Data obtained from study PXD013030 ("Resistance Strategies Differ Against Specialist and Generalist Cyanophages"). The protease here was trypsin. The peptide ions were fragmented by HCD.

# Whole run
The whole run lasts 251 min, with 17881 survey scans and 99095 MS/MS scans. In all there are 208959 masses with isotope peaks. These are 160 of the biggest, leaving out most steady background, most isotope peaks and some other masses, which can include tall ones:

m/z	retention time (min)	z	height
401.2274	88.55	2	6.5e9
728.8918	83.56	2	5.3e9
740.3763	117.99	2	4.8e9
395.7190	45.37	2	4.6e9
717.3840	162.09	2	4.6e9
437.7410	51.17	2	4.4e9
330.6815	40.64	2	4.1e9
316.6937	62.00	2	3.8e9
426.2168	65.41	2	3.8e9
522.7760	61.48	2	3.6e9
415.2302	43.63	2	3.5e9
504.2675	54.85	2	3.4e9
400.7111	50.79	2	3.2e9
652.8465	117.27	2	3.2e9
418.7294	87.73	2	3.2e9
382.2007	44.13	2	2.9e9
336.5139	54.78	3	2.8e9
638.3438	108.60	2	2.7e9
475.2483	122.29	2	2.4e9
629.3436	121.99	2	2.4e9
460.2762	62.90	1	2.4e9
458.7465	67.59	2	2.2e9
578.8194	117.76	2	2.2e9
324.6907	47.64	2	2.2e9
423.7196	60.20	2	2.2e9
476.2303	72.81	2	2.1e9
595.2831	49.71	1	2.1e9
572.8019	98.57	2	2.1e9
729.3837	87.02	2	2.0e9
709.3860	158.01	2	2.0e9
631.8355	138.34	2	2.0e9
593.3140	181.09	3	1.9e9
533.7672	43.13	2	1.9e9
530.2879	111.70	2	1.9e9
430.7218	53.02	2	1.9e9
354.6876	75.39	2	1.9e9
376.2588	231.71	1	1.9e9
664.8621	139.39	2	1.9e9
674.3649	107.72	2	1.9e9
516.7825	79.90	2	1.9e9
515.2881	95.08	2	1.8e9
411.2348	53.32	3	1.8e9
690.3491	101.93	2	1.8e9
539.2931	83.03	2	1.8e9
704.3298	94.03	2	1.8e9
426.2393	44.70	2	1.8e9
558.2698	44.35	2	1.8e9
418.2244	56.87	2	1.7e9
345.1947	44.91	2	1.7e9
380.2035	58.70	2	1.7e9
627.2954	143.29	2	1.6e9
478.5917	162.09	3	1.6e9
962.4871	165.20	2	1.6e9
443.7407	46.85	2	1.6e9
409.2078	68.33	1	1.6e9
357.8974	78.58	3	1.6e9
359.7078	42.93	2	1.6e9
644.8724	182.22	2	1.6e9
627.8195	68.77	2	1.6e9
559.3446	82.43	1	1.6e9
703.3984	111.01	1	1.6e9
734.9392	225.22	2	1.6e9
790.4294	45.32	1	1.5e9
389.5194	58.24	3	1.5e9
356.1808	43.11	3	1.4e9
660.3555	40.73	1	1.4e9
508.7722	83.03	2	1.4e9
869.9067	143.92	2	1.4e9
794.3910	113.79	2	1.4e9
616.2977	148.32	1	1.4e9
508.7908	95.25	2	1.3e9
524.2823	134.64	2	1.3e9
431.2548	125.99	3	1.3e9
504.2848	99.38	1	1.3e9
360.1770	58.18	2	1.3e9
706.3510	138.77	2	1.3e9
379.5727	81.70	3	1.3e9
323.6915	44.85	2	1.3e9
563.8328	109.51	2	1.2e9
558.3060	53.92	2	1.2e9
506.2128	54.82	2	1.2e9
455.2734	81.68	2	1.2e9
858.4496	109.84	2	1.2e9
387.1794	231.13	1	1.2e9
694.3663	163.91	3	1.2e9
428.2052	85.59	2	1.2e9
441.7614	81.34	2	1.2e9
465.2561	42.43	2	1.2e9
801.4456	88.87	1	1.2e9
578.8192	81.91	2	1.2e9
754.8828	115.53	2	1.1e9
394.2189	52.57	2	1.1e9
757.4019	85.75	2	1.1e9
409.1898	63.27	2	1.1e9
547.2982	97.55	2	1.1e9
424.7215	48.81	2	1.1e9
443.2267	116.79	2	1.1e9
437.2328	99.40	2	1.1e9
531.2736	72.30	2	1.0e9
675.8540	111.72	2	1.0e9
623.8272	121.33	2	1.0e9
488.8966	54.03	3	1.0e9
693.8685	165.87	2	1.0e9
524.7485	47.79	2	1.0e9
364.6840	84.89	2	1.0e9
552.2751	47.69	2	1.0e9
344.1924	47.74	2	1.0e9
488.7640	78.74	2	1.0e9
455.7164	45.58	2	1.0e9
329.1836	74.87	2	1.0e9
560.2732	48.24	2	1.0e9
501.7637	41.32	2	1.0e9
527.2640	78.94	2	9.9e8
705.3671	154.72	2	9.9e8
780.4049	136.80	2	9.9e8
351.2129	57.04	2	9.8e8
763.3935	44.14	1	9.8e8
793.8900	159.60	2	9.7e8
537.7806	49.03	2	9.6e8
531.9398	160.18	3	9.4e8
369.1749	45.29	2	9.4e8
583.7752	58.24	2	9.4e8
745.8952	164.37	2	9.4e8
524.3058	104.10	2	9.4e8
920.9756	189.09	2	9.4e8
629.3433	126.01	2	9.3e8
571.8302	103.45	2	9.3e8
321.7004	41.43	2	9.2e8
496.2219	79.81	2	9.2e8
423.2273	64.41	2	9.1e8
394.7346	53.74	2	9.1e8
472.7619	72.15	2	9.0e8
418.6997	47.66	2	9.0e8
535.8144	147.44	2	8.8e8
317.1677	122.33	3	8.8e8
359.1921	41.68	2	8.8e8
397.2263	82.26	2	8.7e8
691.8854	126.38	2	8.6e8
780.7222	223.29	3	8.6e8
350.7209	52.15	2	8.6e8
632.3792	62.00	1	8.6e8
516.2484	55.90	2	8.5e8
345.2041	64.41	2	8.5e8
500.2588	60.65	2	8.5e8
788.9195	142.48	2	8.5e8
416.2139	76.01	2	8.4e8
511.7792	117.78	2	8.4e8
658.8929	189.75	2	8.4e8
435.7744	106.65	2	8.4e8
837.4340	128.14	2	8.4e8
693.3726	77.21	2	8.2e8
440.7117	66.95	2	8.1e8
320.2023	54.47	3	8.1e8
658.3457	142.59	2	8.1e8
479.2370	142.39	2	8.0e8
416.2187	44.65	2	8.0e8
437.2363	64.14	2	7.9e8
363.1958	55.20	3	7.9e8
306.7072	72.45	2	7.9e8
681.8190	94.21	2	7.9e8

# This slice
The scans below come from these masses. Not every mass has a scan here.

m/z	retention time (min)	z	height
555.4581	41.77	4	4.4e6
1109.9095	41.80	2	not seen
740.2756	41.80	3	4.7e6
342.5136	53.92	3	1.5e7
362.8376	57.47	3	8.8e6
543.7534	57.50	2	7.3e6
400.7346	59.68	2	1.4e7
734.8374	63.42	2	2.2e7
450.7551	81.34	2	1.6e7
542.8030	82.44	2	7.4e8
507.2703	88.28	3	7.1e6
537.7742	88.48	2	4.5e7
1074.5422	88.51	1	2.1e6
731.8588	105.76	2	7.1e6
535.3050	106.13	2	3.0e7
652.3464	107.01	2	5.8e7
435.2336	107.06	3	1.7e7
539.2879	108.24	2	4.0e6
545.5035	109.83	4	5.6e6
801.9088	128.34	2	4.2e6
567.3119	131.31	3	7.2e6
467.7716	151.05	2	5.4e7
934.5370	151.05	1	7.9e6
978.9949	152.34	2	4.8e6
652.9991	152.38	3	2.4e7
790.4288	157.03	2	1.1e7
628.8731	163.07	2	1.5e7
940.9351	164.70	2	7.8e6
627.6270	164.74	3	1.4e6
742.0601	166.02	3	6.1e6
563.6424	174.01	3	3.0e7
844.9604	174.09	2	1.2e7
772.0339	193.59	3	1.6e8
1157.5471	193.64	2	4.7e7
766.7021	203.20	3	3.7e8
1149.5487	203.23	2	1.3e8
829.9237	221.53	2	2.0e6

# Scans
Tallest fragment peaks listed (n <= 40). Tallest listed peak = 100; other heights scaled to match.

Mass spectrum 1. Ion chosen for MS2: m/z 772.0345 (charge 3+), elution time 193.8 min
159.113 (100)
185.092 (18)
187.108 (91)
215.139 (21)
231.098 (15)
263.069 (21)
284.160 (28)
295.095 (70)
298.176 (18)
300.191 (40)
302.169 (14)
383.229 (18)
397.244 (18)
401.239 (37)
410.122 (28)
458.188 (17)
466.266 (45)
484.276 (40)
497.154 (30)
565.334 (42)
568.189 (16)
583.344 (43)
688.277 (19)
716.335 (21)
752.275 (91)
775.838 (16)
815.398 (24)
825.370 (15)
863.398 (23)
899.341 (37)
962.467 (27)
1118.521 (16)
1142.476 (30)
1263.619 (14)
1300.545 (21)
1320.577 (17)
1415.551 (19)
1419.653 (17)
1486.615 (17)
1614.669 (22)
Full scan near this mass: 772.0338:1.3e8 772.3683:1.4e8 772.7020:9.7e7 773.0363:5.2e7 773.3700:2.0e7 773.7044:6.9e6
Fragment ions:
159.113 → a2
187.108 → b2
752.275 → y7
295.095 → y2
583.344 → b6-18
484.276 → b5-18
300.191 → b3
401.239 → b4
899.341 → y8
497.154 → y4
1142.476 → y10
410.122 → y3
284.160 → internal TTV-18
1614.669 → y16
263.069 → internal DM(+15.99)
215.139 → internal IT
1300.545 → y12
688.277 → y7-64
185.092 → internal PS
383.229 → b4-18
458.188 → internal PSASD
1486.615 → y14
568.189 → y5
231.098 → y2-64
302.169 → internal TTV
Top hit: SVITTVVGAADSASRFPSASDM(+15.99)E
P(correct): 0.99
Alternatives: nothing close

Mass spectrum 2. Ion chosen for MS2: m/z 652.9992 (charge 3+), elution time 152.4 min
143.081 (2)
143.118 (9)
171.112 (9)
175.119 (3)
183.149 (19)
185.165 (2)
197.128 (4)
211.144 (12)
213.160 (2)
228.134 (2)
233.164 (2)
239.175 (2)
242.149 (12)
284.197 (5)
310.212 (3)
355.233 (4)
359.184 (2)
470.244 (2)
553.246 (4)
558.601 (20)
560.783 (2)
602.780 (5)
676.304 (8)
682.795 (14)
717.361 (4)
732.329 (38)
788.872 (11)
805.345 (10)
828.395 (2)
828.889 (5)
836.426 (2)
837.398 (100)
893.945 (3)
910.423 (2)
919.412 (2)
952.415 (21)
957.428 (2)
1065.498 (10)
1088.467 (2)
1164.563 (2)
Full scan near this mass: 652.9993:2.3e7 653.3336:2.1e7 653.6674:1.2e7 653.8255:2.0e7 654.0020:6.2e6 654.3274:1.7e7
Fragment ions:
837.398 → y14^2
732.329 → y12^2
558.601 → y14^3
183.149 → internal IP-28
682.795 → y11^2
211.144 → internal IP
788.872 → y13^2
171.112 → b2
143.118 → a2
828.889 → y14-17^2
284.197 → b3
602.780 → y10^2
553.246 → y9^2
717.361 → y5
310.212 → internal PIV
175.119 → y1
893.945 → y15^2
828.395 → y14-18^2
185.165 → internal IV-28
359.184 → y5^2
470.244 → internal PIVC(+57.02)
1088.467 → y9-17
213.160 → internal IV
Top hit: GLIPIVC(+57.02)VGESDEQRER
P(correct): 0.99
Alternatives: nothing close
Likely also present: AAVLFEGGNWDK [z=2] - b2 143.081, b3 242.149, b4 355.233, y6 676.304, y7 805.345, y8 952.415, y9 1065.498, y10 1164.563

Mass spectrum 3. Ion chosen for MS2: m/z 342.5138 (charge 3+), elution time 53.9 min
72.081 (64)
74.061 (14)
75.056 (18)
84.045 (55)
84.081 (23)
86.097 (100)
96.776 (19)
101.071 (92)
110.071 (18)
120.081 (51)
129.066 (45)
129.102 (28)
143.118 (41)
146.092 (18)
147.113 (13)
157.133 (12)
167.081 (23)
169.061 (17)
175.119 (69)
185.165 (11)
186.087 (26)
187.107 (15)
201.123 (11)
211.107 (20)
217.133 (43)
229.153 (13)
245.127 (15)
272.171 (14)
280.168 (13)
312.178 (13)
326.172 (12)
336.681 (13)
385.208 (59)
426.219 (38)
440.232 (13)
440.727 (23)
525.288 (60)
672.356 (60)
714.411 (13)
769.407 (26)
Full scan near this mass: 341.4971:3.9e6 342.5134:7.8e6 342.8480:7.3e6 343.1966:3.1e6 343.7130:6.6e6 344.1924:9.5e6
Fragment ions:
101.071 → a2
175.119 → y1
72.081 → V immonium
525.288 → y4
672.356 → y5
385.208 → y6^2
84.045 → Q-17 immonium
120.081 → F immonium
129.066 → b2
217.133 → internal PF-28
426.219 → y3
186.087 → internal GQ
769.407 → y6
440.727 → y7-17^2
110.071 → H immonium
245.127 → internal PF
336.681 → y5^2
312.178 → y2
Top hit: AGQPFVNHR
P(correct): 0.99
Alternatives: nothing close

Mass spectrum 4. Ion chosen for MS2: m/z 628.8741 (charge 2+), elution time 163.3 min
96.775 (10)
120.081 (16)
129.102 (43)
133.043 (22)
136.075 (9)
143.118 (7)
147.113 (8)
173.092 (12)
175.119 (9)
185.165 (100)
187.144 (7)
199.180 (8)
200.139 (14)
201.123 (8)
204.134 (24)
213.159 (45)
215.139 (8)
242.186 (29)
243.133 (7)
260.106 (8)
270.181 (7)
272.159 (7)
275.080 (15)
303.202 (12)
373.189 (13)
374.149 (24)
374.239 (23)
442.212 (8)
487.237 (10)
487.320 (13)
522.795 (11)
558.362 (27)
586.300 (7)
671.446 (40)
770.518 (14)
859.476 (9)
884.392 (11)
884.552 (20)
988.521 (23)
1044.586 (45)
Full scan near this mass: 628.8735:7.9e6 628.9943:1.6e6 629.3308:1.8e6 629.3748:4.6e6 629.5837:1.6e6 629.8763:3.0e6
Fragment ions:
185.165 → a2
213.159 → b2
1044.586 → y10
129.102 → y1-18
671.446 → y7
558.362 → y6
374.149 → internal VC(+57.02)N
204.134 → y2
374.239 → y4
133.043 → C(cam) immonium
884.552 → y9
275.080 → internal C(+57.02)N
770.518 → y8
373.189 → b3
487.320 → y5
303.202 → y3
522.795 → y10^2
487.237 → b4
260.106 → internal VC(+57.02)
147.113 → y1
586.300 → b5
Top hit: IVC(+57.02)NVIAIAVGK
P(correct): 0.99
Alternatives: nothing close

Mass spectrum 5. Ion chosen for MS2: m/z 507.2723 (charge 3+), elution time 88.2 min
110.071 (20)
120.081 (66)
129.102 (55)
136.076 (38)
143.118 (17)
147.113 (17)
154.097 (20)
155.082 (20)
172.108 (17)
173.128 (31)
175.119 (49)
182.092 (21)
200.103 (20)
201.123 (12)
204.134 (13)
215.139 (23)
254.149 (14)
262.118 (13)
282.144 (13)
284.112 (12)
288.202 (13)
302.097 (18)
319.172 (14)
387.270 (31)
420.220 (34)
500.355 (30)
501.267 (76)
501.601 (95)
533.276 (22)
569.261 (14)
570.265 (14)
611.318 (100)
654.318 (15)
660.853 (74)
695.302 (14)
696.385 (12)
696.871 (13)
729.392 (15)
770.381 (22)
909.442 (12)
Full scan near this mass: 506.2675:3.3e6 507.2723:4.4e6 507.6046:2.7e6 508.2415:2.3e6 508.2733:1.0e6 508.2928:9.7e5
Fragment ions:
611.318 → y12^2
501.601 → prec-18^3 M+1
501.267 → prec-18^3
660.853 → y13^2
120.081 → F immonium
175.119 → y1
420.220 → y4
533.276 → y10^2
182.092 → b2-18
200.103 → b2
172.108 → a2
654.318 → y6
319.172 → y3
282.144 → b3-17
909.442 → y9
Top hit: QAVGVRPSASFTSGR
P(correct): 0.99
Alternatives: nothing close

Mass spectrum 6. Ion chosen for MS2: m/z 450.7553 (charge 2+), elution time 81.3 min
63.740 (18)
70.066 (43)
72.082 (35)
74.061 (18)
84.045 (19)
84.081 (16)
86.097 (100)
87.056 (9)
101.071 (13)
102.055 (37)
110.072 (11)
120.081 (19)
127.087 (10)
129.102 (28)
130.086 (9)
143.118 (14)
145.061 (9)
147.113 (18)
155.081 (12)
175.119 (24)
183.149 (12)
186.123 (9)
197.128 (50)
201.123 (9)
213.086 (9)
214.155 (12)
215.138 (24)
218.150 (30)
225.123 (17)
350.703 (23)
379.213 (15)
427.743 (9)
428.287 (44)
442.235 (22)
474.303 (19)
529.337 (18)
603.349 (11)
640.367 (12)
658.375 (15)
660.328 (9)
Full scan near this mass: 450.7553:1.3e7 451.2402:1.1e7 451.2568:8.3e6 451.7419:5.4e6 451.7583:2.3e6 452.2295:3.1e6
Fragment ions:
86.097 → L/I immonium
428.287 → y4
70.066 → P immonium
102.055 → a1
218.150 → y2
129.102 → y1-18
215.138 → a2
84.045 → E-18 immonium
74.061 → T immonium
147.113 → y1
529.337 → y5
225.123 → b2-18
84.081 → K-17 immonium
658.375 → y6
640.367 → y6-18
130.086 → y1-17
201.123 → y2-17
Top hit: ELETPIAK
P(correct): 0.99
Alternatives: nothing close

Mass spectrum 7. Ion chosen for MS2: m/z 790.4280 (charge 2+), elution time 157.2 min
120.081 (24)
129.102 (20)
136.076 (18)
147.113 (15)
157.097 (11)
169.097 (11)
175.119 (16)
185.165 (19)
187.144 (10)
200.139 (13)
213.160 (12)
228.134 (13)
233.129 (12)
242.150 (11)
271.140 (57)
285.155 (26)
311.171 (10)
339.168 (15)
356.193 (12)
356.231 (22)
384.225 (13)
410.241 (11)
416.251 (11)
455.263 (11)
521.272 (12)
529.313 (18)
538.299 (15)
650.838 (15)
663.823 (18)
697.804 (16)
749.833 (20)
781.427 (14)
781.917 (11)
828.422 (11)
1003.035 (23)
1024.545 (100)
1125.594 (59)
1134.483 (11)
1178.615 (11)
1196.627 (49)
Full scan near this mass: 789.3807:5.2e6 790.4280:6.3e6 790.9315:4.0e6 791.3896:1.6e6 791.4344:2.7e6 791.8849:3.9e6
Fragment ions:
1024.545 → y9
1125.594 → y10
271.140 → b3
1196.627 → y11
285.155 → internal GNL
120.081 → F immonium
356.231 → a4
129.102 → a2
136.076 → Y immonium
538.299 → b6-18
147.113 → y1
781.427 → prec-18^2
200.139 → internal NL-28
384.225 → b4
228.134 → internal NL
356.193 → internal GNLA
1178.615 → y11-18
828.422 → y7
455.263 → b5
781.917 → prec-17^2
157.097 → b2
311.171 → internal PVN
Top hit: VGNLATPVNSGYFIK
P(correct): 0.99
Alternatives: nothing close

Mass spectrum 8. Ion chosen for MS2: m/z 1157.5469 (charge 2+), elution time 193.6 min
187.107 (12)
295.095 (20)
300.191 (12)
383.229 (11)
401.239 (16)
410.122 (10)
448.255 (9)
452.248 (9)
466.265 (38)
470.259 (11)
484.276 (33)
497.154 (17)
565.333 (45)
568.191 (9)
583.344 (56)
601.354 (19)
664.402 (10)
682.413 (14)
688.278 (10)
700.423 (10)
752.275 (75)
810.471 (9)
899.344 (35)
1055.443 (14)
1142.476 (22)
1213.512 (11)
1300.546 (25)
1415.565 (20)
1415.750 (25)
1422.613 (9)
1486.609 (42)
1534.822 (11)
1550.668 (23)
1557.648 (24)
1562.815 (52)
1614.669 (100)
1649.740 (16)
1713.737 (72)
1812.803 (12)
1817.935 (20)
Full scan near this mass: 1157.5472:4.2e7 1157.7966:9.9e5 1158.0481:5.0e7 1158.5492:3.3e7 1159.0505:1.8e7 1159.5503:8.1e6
The same neutral mass as scan 1, at another charge and at about the same time. The peaks in common include that scan's y4, y5, y7, y8, y10, y12, y14 and y16.
Fragment ions:
1614.669 → y16
752.275 → y7
1713.737 → y17
583.344 → b6-18
1562.815 → b16
1486.609 → y14
899.344 → y8
484.276 → b5-18
1415.750 → b15
1300.546 → y12
1557.648 → y15
1550.668 → y16-64
1142.476 → y10
295.095 → y2
1817.935 → b19
1415.565 → y13
601.354 → b6
497.154 → y4
401.239 → b4
1649.740 → y17-64
682.413 → b7-18
1055.443 → y9
300.191 → b3
1812.803 → y18
187.107 → b2
1213.512 → y11
383.229 → b4-18
1534.822 → a16
410.122 → y3
700.423 → b7
688.278 → y7-64
1422.613 → y14-64
568.191 → y5
810.471 → b9-18
Top hit: SVITTVVGAADSASRFPSASDM(+15.99)E
P(correct): 0.99
Alternatives: nothing close

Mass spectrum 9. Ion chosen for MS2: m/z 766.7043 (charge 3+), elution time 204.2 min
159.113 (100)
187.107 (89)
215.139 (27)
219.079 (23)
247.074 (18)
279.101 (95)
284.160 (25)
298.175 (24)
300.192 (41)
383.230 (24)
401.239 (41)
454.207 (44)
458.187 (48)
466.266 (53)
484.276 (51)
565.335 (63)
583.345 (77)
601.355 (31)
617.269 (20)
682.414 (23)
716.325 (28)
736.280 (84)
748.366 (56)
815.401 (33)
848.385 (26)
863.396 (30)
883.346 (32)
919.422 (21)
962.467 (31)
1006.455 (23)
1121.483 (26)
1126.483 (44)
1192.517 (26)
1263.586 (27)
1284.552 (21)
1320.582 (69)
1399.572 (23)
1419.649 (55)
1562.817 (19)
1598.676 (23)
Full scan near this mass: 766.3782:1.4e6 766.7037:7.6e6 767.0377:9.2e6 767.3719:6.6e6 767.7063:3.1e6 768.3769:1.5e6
Compared with scan 8, this peptide measures about 15.99 Da lighter. Recurring here: scan 8's b2, b3, b4, b6 and b16. Shifted by that mass: that scan's y2 to 279.101, y7 to 736.280, y8 to 883.346, y10 to 1126.483, y12 to 1284.552.
Fragment ions:
159.113 → a2
279.101 → y2
187.107 → b2
736.280 → y7
583.345 → b6-18
484.276 → b5-18
458.187 → internal PSASD
1126.483 → y10
401.239 → b4
300.192 → b3
883.346 → y8
601.355 → b6
215.139 → internal IT
383.230 → b4-18
682.414 → b7-18
219.079 → internal DM-28
1399.572 → y13
1598.676 → y16
1284.552 → y12
1562.817 → b16
247.074 → internal DM
Top hit: SVITTVVGAADSASRFPSASDME
P(correct): 0.99
Alternatives: nothing close

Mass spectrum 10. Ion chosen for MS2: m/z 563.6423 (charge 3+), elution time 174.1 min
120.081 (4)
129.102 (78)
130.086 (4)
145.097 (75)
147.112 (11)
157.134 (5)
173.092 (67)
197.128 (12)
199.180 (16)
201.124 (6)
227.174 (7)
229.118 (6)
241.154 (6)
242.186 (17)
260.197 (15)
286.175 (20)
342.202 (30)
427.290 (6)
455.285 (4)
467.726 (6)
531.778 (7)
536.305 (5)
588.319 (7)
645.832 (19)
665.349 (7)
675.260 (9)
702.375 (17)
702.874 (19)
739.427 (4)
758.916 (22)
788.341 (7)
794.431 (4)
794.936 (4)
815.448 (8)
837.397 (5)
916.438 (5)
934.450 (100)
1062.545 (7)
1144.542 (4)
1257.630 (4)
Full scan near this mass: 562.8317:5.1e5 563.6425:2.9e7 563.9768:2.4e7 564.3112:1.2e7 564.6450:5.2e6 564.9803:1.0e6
Fragment ions:
934.450 → y8
129.102 → y1-18
145.097 → a2
173.092 → b2
342.202 → internal LLD
758.916 → y13^2
286.175 → b3
645.832 → y11^2
702.874 → y12^2 M+1
702.375 → y12^2
242.186 → y2-18
199.180 → internal LL-28
260.197 → y2
147.112 → y1
675.260 → internal PGDEFE
588.319 → y10^2
1062.545 → y9
227.174 → internal LL
665.349 → y5
531.778 → y9^2
229.118 → internal LD
467.726 → y8^2
201.124 → internal LD-28
916.438 → y8-18
536.305 → y4
837.397 → y7
794.936 → y14^2 M+1
120.081 → F immonium
130.086 → y1-17
455.285 → internal LLDL
794.431 → y14^2
Top hit: TALLDLKPGDEFEIK
P(correct): 0.99
Alternatives: nothing close

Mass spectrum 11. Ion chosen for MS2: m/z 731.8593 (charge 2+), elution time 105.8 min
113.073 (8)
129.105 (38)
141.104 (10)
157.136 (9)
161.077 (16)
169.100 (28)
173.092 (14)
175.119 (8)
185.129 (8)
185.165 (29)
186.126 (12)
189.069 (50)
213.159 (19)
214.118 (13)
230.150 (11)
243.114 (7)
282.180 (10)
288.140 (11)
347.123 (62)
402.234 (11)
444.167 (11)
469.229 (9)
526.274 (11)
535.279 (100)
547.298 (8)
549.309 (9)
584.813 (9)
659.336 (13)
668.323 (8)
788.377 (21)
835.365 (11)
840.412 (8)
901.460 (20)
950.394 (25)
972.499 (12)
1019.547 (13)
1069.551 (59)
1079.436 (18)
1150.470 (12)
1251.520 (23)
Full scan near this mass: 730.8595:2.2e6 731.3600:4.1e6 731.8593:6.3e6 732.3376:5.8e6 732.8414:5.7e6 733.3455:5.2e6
Fragment ions:
129.105 → a1
214.118 → b2
1019.547 → y10
186.126 → a2
444.167 → b4
Top hit: (+57.02)-VGDDPASAVYVANK
P(correct): 0.30
Alternatives: something else (0.70)

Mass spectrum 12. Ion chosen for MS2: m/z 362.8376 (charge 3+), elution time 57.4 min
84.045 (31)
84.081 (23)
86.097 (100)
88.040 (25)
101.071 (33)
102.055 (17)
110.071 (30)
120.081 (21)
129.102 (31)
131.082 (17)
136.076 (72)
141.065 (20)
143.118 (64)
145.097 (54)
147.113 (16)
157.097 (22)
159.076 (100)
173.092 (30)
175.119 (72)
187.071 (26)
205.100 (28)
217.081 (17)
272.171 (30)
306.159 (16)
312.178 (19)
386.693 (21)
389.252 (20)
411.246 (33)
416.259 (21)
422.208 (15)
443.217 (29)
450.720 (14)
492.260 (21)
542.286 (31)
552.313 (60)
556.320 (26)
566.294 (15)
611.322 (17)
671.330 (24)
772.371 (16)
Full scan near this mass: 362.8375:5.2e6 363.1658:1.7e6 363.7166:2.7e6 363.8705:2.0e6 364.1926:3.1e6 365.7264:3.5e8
Fragment ions:
159.076 → a2
175.119 → y1
542.286 → y4
84.045 → E-18 immonium
110.071 → H immonium
443.217 → y3
187.071 → b2
88.040 → a1
671.330 → y5
386.693 → y6^2
102.055 → E immonium
306.159 → y2
772.371 → y6
422.208 → y7^2
450.720 → y8^2
Top hit: DAGATEVHMR
P(correct): 0.99
Alternatives: nothing close

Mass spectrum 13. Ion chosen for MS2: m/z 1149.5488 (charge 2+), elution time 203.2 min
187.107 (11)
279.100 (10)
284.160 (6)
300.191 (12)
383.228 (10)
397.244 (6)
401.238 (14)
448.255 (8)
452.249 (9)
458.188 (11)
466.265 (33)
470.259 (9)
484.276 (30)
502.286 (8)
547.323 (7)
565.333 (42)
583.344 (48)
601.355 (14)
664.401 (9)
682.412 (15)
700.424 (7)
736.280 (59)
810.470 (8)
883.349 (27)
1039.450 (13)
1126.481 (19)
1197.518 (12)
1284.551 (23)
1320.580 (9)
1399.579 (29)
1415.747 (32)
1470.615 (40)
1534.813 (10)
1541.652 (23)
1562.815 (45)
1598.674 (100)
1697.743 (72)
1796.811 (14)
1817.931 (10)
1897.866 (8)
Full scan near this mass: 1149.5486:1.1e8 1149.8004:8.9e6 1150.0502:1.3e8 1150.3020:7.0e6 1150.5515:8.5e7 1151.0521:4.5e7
Same neutral mass as scan 9, at another charge. Recurring here: scan 9's b16, y2, y7, y8, y10, y12, y13 and y16.
Fragment ions:
1598.674 → y16
1697.743 → y17
736.280 → y7
583.344 → b6-18
1562.815 → b16
1470.615 → y14
1415.747 → b15
484.276 → b5-18
1399.579 → y13
883.349 → y8
1284.551 → y12
1541.652 → y15
1126.481 → y10
682.412 → b7-18
401.238 → b4
601.355 → b6
1796.811 → y18
1039.450 → y9
300.191 → b3
1197.518 → y11
187.107 → b2
458.188 → internal PSASD
383.228 → b4-18
279.100 → y2
1534.813 → a16
1817.931 → b19
502.286 → b5
810.470 → b9-18
1897.866 → y19
700.424 → b7
Top hit: SVITTVVGAADSASRFPSASDME
P(correct): 0.99
Alternatives: nothing close

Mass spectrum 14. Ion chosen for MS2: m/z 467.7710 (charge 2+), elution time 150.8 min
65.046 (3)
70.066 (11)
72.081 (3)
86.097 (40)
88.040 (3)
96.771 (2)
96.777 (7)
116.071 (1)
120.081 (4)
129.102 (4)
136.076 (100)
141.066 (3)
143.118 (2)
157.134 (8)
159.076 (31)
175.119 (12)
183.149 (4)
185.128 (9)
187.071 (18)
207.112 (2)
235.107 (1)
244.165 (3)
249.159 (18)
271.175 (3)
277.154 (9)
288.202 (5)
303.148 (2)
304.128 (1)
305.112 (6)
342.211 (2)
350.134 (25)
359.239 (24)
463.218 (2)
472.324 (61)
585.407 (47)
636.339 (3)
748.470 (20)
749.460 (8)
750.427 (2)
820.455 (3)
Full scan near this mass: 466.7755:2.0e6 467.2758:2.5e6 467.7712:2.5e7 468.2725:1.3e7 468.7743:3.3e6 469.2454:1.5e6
Fragment ions:
136.076 → Y immonium
472.324 → y4
585.407 → y5
86.097 → L/I immonium
159.076 → a2
350.134 → b3
359.239 → y3
748.470 → y6
249.159 → internal YL-28
187.071 → b2
175.119 → y1
277.154 → internal YL
185.128 → internal IA
157.134 → internal IA-28
288.202 → y2
88.040 → a1
271.175 → y2-17
342.211 → y3-17
463.218 → b4
207.112 → internal AY-28
235.107 → internal AY
Top hit: DAYLIALR
P(correct): 0.99
Alternatives: nothing close

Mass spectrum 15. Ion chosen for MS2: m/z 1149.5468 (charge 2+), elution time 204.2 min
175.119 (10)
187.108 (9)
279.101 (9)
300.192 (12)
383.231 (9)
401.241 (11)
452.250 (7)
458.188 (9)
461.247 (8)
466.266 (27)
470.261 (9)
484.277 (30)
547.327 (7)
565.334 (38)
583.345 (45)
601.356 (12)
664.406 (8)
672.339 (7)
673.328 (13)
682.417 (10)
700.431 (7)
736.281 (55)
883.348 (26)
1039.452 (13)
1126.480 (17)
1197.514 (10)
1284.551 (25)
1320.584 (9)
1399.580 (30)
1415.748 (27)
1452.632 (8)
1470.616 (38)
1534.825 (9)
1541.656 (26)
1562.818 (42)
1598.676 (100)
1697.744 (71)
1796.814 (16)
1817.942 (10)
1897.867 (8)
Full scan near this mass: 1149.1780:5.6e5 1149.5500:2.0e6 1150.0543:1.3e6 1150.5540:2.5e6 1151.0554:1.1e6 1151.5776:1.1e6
The same precursor as scan 13. Recurring here: that scan's y12, y13, y14, y15, y16, y17, y18 and y19.
Fragment ions:
1598.676 → y16
1697.744 → y17
736.281 → y7
583.345 → b6-18
1562.818 → b16
1470.616 → y14
484.277 → b5-18
1399.580 → y13
1415.748 → b15
883.348 → y8
1541.656 → y15
1284.551 → y12
1126.480 → y10
1796.814 → y18
1039.452 → y9
601.356 → b6
300.192 → b3
401.241 → b4
682.417 → b7-18
1197.514 → y11
1817.942 → b19
383.231 → b4-18
1534.825 → a16
187.108 → b2
458.188 → internal PSASD
279.101 → y2
1897.867 → y19
700.431 → b7
Top hit: SVITTVVGAADSASRFPSASDME
P(correct): 0.99
Alternatives: nothing close

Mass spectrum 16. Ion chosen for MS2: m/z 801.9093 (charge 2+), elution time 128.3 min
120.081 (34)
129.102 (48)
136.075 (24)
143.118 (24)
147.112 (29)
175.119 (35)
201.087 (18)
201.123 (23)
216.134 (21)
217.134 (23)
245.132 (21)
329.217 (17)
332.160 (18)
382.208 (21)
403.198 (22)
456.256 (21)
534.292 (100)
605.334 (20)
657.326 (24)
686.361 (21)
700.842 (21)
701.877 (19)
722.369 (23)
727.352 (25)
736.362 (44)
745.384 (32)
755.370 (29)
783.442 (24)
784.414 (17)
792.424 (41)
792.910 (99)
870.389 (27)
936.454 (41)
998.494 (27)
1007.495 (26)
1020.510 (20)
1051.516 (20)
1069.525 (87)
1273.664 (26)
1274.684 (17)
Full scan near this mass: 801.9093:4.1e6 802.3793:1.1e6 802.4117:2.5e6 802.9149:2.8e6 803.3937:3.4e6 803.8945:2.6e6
Fragment ions:
534.292 → y5
792.910 → prec-18^2
1069.525 → b10
736.362 → b14^2
120.081 → F immonium
755.370 → b7
870.389 → b8
998.494 → b9
727.352 → b14-18^2
657.326 → b12^2
403.198 → internal APFS
700.842 → b13^2
456.256 → b4
1051.516 → b10-18
605.334 → y6
701.877 → y13^2
201.087 → b2
332.160 → internal PFS
Top hit: EAVRPSDDKAPFSAL
P(correct): 0.99
Alternatives: nothing close

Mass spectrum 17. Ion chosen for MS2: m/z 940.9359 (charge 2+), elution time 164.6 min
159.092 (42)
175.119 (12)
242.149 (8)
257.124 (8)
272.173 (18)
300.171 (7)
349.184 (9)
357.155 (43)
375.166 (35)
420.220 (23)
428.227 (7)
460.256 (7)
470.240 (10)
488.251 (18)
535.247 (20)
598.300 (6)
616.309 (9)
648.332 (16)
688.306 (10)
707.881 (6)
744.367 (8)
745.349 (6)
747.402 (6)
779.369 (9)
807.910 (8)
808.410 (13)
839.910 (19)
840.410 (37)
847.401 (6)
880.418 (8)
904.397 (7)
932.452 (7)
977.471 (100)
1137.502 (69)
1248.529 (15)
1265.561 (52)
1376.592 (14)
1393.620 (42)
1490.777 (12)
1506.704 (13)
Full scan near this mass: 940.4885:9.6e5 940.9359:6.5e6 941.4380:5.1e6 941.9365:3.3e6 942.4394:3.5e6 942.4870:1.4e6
Fragment ions:
977.471 → y9
1137.502 → y10
1265.561 → y11
357.155 → b3-18
159.092 → W immonium
1393.620 → y12
375.166 → b3
420.220 → y4
535.247 → y5
488.251 → b4
648.332 → y6
1248.529 → y11-17
1376.592 → y12-17
1506.704 → y13
175.119 → y1
688.306 → y12-18^2
470.240 → b4-18
616.309 → b5
349.184 → y3
779.369 → y7
744.367 → b6
242.149 → internal LQ
880.418 → y8
257.124 → internal QQ
460.256 → a4
300.171 → internal WL
904.397 → b7
428.227 → internal WLQ
598.300 → b5-18
745.349 → y13-17^2
Top hit: TSWLQQC(+57.02)PTMLDASSR
P(correct): 0.99
Alternatives: nothing close

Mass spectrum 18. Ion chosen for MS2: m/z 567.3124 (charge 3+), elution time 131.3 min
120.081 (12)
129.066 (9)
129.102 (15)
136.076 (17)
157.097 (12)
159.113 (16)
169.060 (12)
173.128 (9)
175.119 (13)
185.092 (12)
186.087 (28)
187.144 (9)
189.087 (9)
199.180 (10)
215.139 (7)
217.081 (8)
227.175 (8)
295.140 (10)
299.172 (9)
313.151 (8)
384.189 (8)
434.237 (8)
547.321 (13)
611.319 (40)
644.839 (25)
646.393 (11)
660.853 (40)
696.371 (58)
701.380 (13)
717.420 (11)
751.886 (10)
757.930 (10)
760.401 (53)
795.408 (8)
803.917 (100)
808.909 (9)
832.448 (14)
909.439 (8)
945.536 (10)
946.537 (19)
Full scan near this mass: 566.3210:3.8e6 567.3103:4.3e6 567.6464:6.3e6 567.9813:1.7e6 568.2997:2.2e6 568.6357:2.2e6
Fragment ions:
186.087 → b2
644.839 → y12^2
129.102 → y1-18
701.380 → y13^2
169.060 → b2-17
757.930 → y14^2
299.172 → b3
Top hit: GQLITEDAGLKLENAK
P(correct): 0.60
Alternatives: something else (0.40)

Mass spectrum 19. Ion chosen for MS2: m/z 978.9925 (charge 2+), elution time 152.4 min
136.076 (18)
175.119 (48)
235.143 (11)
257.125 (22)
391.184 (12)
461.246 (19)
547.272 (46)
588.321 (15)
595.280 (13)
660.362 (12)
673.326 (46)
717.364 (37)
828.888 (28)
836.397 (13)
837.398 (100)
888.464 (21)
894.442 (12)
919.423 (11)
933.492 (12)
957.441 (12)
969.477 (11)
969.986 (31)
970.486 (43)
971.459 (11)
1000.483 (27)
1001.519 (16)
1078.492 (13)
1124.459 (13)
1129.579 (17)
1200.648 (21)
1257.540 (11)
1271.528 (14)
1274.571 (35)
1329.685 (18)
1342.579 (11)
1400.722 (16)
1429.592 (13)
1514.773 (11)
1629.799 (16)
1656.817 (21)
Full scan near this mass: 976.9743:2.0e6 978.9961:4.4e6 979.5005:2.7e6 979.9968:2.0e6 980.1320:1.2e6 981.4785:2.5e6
Same neutral mass as scan 2, in a different charge state and at about the same time. Recurring here: scan 2's y1, y5 and y14^2.
Fragment ions:
837.398 → y14^2
175.119 → y1
970.486 → prec-17^2
717.364 → y5
969.986 → prec-18^2
828.888 → y14-17^2
588.321 → y4
919.423 → y7
Top hit: GLIPIVC(+57.02)VGESDEQRER
P(correct): 0.90
Alternatives: nothing close

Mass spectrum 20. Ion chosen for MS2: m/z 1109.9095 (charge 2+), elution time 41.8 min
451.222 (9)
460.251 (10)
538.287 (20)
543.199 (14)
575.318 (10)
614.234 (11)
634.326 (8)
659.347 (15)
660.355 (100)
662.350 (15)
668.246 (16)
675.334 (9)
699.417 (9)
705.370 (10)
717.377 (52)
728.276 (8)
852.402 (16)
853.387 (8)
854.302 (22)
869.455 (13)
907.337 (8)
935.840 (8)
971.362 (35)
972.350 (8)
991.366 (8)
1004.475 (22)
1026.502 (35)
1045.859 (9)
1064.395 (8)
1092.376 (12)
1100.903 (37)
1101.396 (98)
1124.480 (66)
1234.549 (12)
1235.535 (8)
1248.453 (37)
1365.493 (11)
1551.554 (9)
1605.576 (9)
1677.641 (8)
Fragment ions:
1101.396 → prec-17^2
1100.903 → prec-18^2
1248.453 → y11
971.362 → b9
854.302 → y8
668.246 → y6
543.199 → b5
614.234 → b6
1365.493 → b12
1605.576 → y14
1551.554 → b14
991.366 → y9
935.840 → y17^2
907.337 → y16^2
728.276 → b7
Top hit: C(+57.02)STGHANNEPC(+57.02)HGEGSC(+57.02)GC(+57.02)K
P(correct): 0.90
Alternatives: nothing close

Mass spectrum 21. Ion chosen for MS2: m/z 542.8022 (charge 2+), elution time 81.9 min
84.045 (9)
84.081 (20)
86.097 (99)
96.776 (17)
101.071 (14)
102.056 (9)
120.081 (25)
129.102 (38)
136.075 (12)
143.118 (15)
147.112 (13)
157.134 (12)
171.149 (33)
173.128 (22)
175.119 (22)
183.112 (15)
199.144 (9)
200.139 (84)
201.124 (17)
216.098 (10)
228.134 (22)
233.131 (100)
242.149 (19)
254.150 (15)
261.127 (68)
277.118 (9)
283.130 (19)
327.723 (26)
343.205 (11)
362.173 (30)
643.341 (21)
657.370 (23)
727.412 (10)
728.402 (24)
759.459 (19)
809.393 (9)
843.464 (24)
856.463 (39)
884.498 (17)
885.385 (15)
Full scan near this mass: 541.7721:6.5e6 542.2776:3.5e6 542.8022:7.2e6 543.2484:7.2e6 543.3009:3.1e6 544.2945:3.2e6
Fragment ions:
86.097 → L/I immonium
129.102 → y1-18
173.128 → a2
643.341 → y7
84.081 → K-17 immonium
242.149 → internal AGL
884.498 → y10
201.124 → b2
183.112 → b2-18
254.150 → b3-18
147.112 → y1
Top hit: VTAGLVGPDAGK
P(correct): 0.55
Alternatives: something else (0.45)

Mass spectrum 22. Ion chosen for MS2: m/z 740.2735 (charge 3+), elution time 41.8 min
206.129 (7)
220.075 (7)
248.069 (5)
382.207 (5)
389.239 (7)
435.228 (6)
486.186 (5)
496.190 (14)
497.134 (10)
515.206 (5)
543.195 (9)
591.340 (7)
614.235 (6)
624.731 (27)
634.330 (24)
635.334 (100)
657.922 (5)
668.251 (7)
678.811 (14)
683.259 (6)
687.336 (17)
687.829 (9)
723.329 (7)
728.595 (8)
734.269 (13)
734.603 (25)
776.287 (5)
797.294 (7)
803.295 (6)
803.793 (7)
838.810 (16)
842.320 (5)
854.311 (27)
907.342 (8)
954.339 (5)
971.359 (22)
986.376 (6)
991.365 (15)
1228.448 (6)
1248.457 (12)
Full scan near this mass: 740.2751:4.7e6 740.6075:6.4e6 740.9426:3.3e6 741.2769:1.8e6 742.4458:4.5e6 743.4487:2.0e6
The same neutral mass as scan 20, at another charge and at about the same time. The peaks in common include scan 20's b5, b6, b9, y6, y8, y9, y11 and y16^2.
Fragment ions:
624.731 → y11^2
854.311 → y8
734.603 → prec-17^3
971.359 → b9
838.810 → y15^2
991.365 → y9
496.190 → y9^2
734.269 → prec-18^3
1248.457 → y11
543.195 → b5
907.342 → y16^2
797.294 → y7
220.075 → a2
668.251 → y6
803.793 → y14^2 M+1
986.376 → y18^2
614.235 → b6
803.295 → y14^2
1228.448 → b11
683.259 → b12^2
657.922 → y18^3
776.287 → b14^2
248.069 → b2
954.339 → b9-17
842.320 → b8
486.186 → b9^2
515.206 → a5
Top hit: C(+57.02)STGHANNEPC(+57.02)HGEGSC(+57.02)GC(+57.02)K
P(correct): 0.99
Alternatives: nothing close

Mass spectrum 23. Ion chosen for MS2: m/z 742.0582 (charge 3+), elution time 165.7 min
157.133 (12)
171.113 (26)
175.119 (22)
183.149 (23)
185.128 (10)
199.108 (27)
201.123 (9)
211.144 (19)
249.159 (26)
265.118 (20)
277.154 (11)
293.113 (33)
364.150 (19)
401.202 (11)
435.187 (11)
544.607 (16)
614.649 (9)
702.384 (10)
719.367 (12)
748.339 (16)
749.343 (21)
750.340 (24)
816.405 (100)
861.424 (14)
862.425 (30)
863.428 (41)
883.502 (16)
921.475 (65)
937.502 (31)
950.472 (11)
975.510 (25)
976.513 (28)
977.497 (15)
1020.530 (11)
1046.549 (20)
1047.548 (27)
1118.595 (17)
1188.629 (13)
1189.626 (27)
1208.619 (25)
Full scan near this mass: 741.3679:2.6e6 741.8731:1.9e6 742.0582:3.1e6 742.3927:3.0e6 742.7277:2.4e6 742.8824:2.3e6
Fragment ions:
816.405 → y14^2
921.475 → y16^2
175.119 → y1
157.133 → a2
950.472 → y8
401.202 → internal AESL
1020.530 → y18^2
185.128 → b2
Top hit: LAPTPLPLDQVESAESLC(+57.02)KR
P(correct): 0.90
Alternatives: nothing close

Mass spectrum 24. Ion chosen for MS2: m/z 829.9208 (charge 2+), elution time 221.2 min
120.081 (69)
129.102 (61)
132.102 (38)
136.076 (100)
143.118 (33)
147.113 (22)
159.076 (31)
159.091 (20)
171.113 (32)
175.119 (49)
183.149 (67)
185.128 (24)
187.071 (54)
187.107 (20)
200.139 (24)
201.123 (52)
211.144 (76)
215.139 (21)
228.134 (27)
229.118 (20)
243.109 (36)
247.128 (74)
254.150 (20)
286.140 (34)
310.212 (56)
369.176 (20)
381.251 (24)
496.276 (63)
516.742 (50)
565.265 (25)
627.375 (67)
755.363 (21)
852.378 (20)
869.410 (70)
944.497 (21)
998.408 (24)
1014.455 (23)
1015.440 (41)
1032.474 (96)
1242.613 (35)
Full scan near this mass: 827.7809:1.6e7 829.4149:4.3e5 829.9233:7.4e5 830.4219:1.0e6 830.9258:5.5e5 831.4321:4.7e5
Fragment ions:
136.076 → Y immonium
1032.474 → b10
247.128 → y2
869.410 → b9
627.375 → y6
496.276 → internal PLVAD
310.212 → internal PLV
1015.440 → b10-17
132.102 → y1
243.109 → b2
1242.613 → b12
286.140 → internal LGD
228.134 → internal GGL
381.251 → internal PLVA
1014.455 → b10-18
755.363 → b8
229.118 → y2-18
852.378 → b9-17
Top hit: NQGGLGDINYPLVADL
P(correct): 0.90
Alternatives: nothing close

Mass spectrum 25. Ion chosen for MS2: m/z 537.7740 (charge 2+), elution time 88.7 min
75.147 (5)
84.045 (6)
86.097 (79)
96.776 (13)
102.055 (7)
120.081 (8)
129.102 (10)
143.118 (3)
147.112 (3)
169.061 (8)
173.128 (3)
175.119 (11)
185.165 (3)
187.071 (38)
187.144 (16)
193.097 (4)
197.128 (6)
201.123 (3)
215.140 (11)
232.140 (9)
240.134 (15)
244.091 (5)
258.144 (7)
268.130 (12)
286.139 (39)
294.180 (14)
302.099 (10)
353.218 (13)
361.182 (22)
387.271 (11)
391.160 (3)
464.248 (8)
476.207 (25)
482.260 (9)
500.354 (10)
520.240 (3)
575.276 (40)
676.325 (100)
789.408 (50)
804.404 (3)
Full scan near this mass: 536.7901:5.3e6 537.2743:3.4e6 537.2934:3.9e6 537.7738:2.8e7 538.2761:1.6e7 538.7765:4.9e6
Fragment ions:
676.325 → y6
86.097 → L/I immonium
789.408 → y7
575.276 → y5
286.139 → b3
187.071 → b2
476.207 → y4
361.182 → y3
187.144 → internal IT-28
268.130 → b3-18
175.119 → y1
215.140 → internal IT
302.099 → internal DEG
232.140 → y2
482.260 → b5-18
464.248 → y9-18^2
169.061 → b2-18
258.144 → a3
102.055 → a1
84.045 → E-18 immonium
197.128 → internal IT-18
173.128 → internal TV-28
201.123 → internal TV
Top hit: EGVITVDEGR
P(correct): 0.99
Alternatives: nothing close

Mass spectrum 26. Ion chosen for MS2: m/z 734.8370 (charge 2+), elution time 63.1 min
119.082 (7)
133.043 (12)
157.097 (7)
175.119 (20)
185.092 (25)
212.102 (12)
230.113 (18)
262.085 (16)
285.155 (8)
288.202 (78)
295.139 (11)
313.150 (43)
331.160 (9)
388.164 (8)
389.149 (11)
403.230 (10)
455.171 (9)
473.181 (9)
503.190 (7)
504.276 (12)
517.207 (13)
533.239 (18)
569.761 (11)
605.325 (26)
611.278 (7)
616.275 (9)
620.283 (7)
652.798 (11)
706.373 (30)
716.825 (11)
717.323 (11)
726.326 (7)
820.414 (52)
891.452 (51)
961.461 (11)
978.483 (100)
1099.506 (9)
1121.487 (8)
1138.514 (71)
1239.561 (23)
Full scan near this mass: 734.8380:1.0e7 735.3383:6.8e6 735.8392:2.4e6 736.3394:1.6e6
Fragment ions:
978.483 → y9
288.202 → y2
1138.514 → y10
820.414 → y7
891.452 → y8
313.150 → b4-18
706.373 → y6
605.325 → y5
1239.561 → y11
175.119 → y1
230.113 → b3
262.085 → internal TC(+57.02)
133.043 → C(cam) immonium
504.276 → y4
212.102 → b3-18
569.761 → y10^2
961.461 → y9-17
403.230 → y3
473.181 → b5-18
331.160 → b4
1121.487 → y10-17
620.283 → y11^2
611.278 → y11-18^2
726.326 → prec-17^2
Top hit: GATTC(+57.02)SANTTTDIR
P(correct): 0.99
Alternatives: nothing close

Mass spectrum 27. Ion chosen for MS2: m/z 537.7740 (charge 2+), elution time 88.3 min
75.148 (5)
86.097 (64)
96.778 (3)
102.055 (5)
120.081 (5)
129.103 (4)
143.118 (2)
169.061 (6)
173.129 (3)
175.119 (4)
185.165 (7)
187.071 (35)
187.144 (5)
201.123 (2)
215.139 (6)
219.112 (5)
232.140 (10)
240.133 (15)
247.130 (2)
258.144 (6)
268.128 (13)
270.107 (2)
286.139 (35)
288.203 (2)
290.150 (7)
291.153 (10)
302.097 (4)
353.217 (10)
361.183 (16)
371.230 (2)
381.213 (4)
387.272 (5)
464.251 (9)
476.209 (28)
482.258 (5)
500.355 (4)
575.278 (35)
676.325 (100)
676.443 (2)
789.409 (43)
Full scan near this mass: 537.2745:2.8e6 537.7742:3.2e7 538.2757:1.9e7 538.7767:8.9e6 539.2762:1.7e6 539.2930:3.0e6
The same precursor as scan 25 and at about the same time. Shared peaks include scan 25's b3, y1, y2, y3, y4, y5, y6 and y7.
Fragment ions:
676.325 → y6
86.097 → L/I immonium
789.409 → y7
187.071 → b2
575.278 → y5
286.139 → b3
476.209 → y4
361.183 → y3
268.128 → b3-18
232.140 → y2
464.251 → y9-18^2
258.144 → a3
215.139 → internal IT
169.061 → b2-18
102.055 → a1
482.258 → b5-18
187.144 → internal IT-28
175.119 → y1
302.097 → internal DEG
381.213 → b4-18
173.129 → internal TV-28
201.123 → internal TV
371.230 → internal GVIT
Top hit: EGVITVDEGR
P(correct): 0.99
Alternatives: nothing close

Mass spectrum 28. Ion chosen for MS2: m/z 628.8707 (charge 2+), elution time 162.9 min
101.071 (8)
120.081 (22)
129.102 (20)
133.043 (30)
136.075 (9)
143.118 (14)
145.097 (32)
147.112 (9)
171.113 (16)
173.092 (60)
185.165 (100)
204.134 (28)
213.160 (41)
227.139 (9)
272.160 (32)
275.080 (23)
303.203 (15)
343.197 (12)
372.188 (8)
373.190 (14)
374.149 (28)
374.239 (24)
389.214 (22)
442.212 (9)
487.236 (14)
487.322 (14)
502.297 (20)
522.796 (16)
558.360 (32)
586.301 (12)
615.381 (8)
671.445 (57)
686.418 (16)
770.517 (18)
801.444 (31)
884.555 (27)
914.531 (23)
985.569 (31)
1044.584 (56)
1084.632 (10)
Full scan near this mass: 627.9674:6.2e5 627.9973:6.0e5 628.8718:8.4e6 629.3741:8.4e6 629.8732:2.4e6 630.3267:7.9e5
Same precursor as scan 4 and at about the same time. Shared peaks include that scan's y4, y5, y6, y7, y8, y9, y10 and y10^2.
Fragment ions:
185.165 → a2
671.445 → y7
1044.584 → y10
213.160 → b2
558.360 → y6
133.043 → C(cam) immonium
204.134 → y2
374.149 → internal VC(+57.02)N
884.555 → y9
374.239 → y4
275.080 → internal C(+57.02)N
129.102 → y1-18
770.517 → y8
522.796 → y10^2
171.113 → internal AV
303.203 → y3
487.322 → y5
373.190 → b3
143.118 → internal AV-28
487.236 → b4
586.301 → b5
147.112 → y1
Top hit: IVC(+57.02)NVIAIAVGK
P(correct): 0.99
Alternatives: nothing close

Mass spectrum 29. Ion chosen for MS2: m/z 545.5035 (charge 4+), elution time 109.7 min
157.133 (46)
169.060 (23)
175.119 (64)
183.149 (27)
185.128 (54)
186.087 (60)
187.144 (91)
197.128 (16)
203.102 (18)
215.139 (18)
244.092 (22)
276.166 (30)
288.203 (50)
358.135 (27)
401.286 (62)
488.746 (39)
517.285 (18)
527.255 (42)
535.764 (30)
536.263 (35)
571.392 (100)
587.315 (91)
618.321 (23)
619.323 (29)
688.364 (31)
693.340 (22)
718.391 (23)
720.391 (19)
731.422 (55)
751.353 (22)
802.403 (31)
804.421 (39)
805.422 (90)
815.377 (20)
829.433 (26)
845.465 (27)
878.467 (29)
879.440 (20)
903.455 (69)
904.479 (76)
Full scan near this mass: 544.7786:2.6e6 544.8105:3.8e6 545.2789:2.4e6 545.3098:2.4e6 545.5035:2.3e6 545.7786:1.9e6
Fragment ions:
187.144 → a2
693.340 → y12^2
815.377 → y14^2
215.139 → b2
197.128 → b2-18
Top hit: TIDGYEDN(+0.98)GNKYAYDVGRK
P(correct): 0.35
Alternatives: TIDGYEDNGN(+0.98)KYAYDVGRK (0.05); something else (0.60)

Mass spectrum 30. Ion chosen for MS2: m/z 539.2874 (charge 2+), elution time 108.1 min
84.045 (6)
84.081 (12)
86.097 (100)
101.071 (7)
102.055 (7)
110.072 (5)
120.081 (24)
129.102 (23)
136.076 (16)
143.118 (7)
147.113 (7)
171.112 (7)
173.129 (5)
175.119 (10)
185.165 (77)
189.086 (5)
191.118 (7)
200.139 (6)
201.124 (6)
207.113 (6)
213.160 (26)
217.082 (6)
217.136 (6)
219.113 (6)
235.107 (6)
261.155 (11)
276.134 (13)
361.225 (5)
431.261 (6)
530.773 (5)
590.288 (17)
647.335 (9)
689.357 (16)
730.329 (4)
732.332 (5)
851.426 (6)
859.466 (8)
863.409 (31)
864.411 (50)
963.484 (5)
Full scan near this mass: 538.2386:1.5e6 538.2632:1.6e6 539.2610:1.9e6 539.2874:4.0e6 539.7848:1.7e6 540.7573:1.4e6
Fragment ions:
86.097 → L/I immonium
120.081 → F immonium
590.288 → y6
689.357 → y7
276.134 → b3
175.119 → y1
859.466 → y9
191.118 → a2
102.055 → E immonium
84.045 → E-18 immonium
219.113 → b2
530.773 → prec-17^2
Top hit: FAGLVGASEAR
P(correct): 0.99
Alternatives: nothing close

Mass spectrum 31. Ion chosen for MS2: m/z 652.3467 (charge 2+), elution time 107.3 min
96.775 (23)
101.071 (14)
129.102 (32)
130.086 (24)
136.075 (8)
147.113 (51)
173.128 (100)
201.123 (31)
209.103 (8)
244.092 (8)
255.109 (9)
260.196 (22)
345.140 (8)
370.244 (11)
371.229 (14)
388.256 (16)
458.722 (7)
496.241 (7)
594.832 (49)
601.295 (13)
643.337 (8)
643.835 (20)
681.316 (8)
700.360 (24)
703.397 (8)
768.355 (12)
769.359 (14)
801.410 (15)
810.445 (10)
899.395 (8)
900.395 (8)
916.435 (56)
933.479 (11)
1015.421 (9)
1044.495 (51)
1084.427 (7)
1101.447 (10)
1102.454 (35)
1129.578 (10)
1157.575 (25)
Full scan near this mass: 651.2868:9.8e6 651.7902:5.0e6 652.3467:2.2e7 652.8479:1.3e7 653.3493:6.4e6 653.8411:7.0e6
Fragment ions:
173.128 → internal VT-28
916.435 → b8
147.113 → y1
1044.495 → b9
594.832 → y10^2
129.102 → y1-18
201.123 → internal VT
1157.575 → b10
700.360 → b6
130.086 → y1-17
260.196 → y2
643.835 → prec-17^2
388.256 → y3
801.410 → b7
101.071 → Q immonium
371.229 → y3-17
601.295 → b5
370.244 → y3-18
933.479 → y8
1129.578 → a10
255.109 → b2-17
244.092 → internal DQ
643.337 → prec-18^2
703.397 → y6
345.140 → internal TDQ
458.722 → b8^2
Top hit: DRVTEVTDQLK
P(correct): 0.99
Alternatives: nothing close

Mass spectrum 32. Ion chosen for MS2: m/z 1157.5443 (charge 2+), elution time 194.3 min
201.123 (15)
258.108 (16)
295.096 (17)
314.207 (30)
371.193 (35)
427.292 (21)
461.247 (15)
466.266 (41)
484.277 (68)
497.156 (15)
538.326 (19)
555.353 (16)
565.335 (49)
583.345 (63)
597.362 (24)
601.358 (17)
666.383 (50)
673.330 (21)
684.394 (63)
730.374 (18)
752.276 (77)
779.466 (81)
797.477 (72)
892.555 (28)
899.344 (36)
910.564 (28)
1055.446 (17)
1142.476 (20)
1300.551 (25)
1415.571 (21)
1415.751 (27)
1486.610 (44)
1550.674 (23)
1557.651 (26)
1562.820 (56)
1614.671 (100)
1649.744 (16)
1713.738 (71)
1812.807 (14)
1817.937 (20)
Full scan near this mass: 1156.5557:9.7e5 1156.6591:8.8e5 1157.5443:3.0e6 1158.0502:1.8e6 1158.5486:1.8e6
The same precursor as scan 8. Recurring here: scan 8's y10, y12, y13, y14, y15, y16, y17 and y18.
Fragment ions:
1614.671 → y16
752.276 → y7
1713.738 → y17
484.277 → b5-18
583.345 → b6-18
1562.820 → b16
1486.610 → y14
899.344 → y8
314.207 → internal VIT
1415.751 → b15
1557.651 → y15
1300.551 → y12
1550.674 → y16-64
1415.571 → y13
1817.937 → b19
1142.476 → y10
295.096 → y2
1055.446 → y9
601.358 → b6
258.108 → internal AAD
1649.744 → y17-64
201.123 → internal TV
497.156 → y4
1812.807 → y18
Top hit: SVITTVVGAADSASRFPSASDM(+15.99)E
P(correct): 0.99
Alternatives: nothing close

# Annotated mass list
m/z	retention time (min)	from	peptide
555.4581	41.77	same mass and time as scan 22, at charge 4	C(+57.02)STGHANNEPC(+57.02)HGEGSC(+57.02)GC(+57.02)K
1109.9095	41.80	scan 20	C(+57.02)STGHANNEPC(+57.02)HGEGSC(+57.02)GC(+57.02)K
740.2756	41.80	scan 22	C(+57.02)STGHANNEPC(+57.02)HGEGSC(+57.02)GC(+57.02)K
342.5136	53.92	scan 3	AGQPFVNHR
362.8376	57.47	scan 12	DAGATEVHMR
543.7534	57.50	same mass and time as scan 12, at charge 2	DAGATEVHMR
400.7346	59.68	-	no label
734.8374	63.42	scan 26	GATTC(+57.02)SANTTTDIR
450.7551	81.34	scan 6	ELETPIAK
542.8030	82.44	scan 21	VTAGLVGPDAGK (uncertain)
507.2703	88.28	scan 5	QAVGVRPSASFTSGR
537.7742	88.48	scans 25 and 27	EGVITVDEGR
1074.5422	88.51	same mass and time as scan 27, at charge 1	EGVITVDEGR
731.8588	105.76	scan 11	(+57.02)-VGDDPASAVYVANK (only a guess)
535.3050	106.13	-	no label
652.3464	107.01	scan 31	DRVTEVTDQLK
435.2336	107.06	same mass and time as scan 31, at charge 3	DRVTEVTDQLK
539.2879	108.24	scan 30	FAGLVGASEAR
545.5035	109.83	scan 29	TIDGYEDN(+0.98)GNKYAYDVGRK (only a guess)
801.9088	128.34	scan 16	EAVRPSDDKAPFSAL
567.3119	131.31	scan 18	GQLITEDAGLKLENAK (uncertain)
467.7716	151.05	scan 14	DAYLIALR
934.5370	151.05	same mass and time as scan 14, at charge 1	DAYLIALR
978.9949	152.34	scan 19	GLIPIVC(+57.02)VGESDEQRER
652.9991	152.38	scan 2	GLIPIVC(+57.02)VGESDEQRER
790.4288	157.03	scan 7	VGNLATPVNSGYFIK
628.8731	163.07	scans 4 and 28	IVC(+57.02)NVIAIAVGK
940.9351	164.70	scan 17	TSWLQQC(+57.02)PTMLDASSR
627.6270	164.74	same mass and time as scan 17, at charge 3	TSWLQQC(+57.02)PTMLDASSR
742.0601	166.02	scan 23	LAPTPLPLDQVESAESLC(+57.02)KR
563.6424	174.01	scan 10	TALLDLKPGDEFEIK
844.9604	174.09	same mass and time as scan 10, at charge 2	TALLDLKPGDEFEIK
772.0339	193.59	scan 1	SVITTVVGAADSASRFPSASDM(+15.99)E
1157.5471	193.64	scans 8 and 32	SVITTVVGAADSASRFPSASDM(+15.99)E
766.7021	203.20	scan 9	SVITTVVGAADSASRFPSASDME
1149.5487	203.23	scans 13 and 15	SVITTVVGAADSASRFPSASDME
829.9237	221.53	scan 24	NQGGLGDINYPLVADL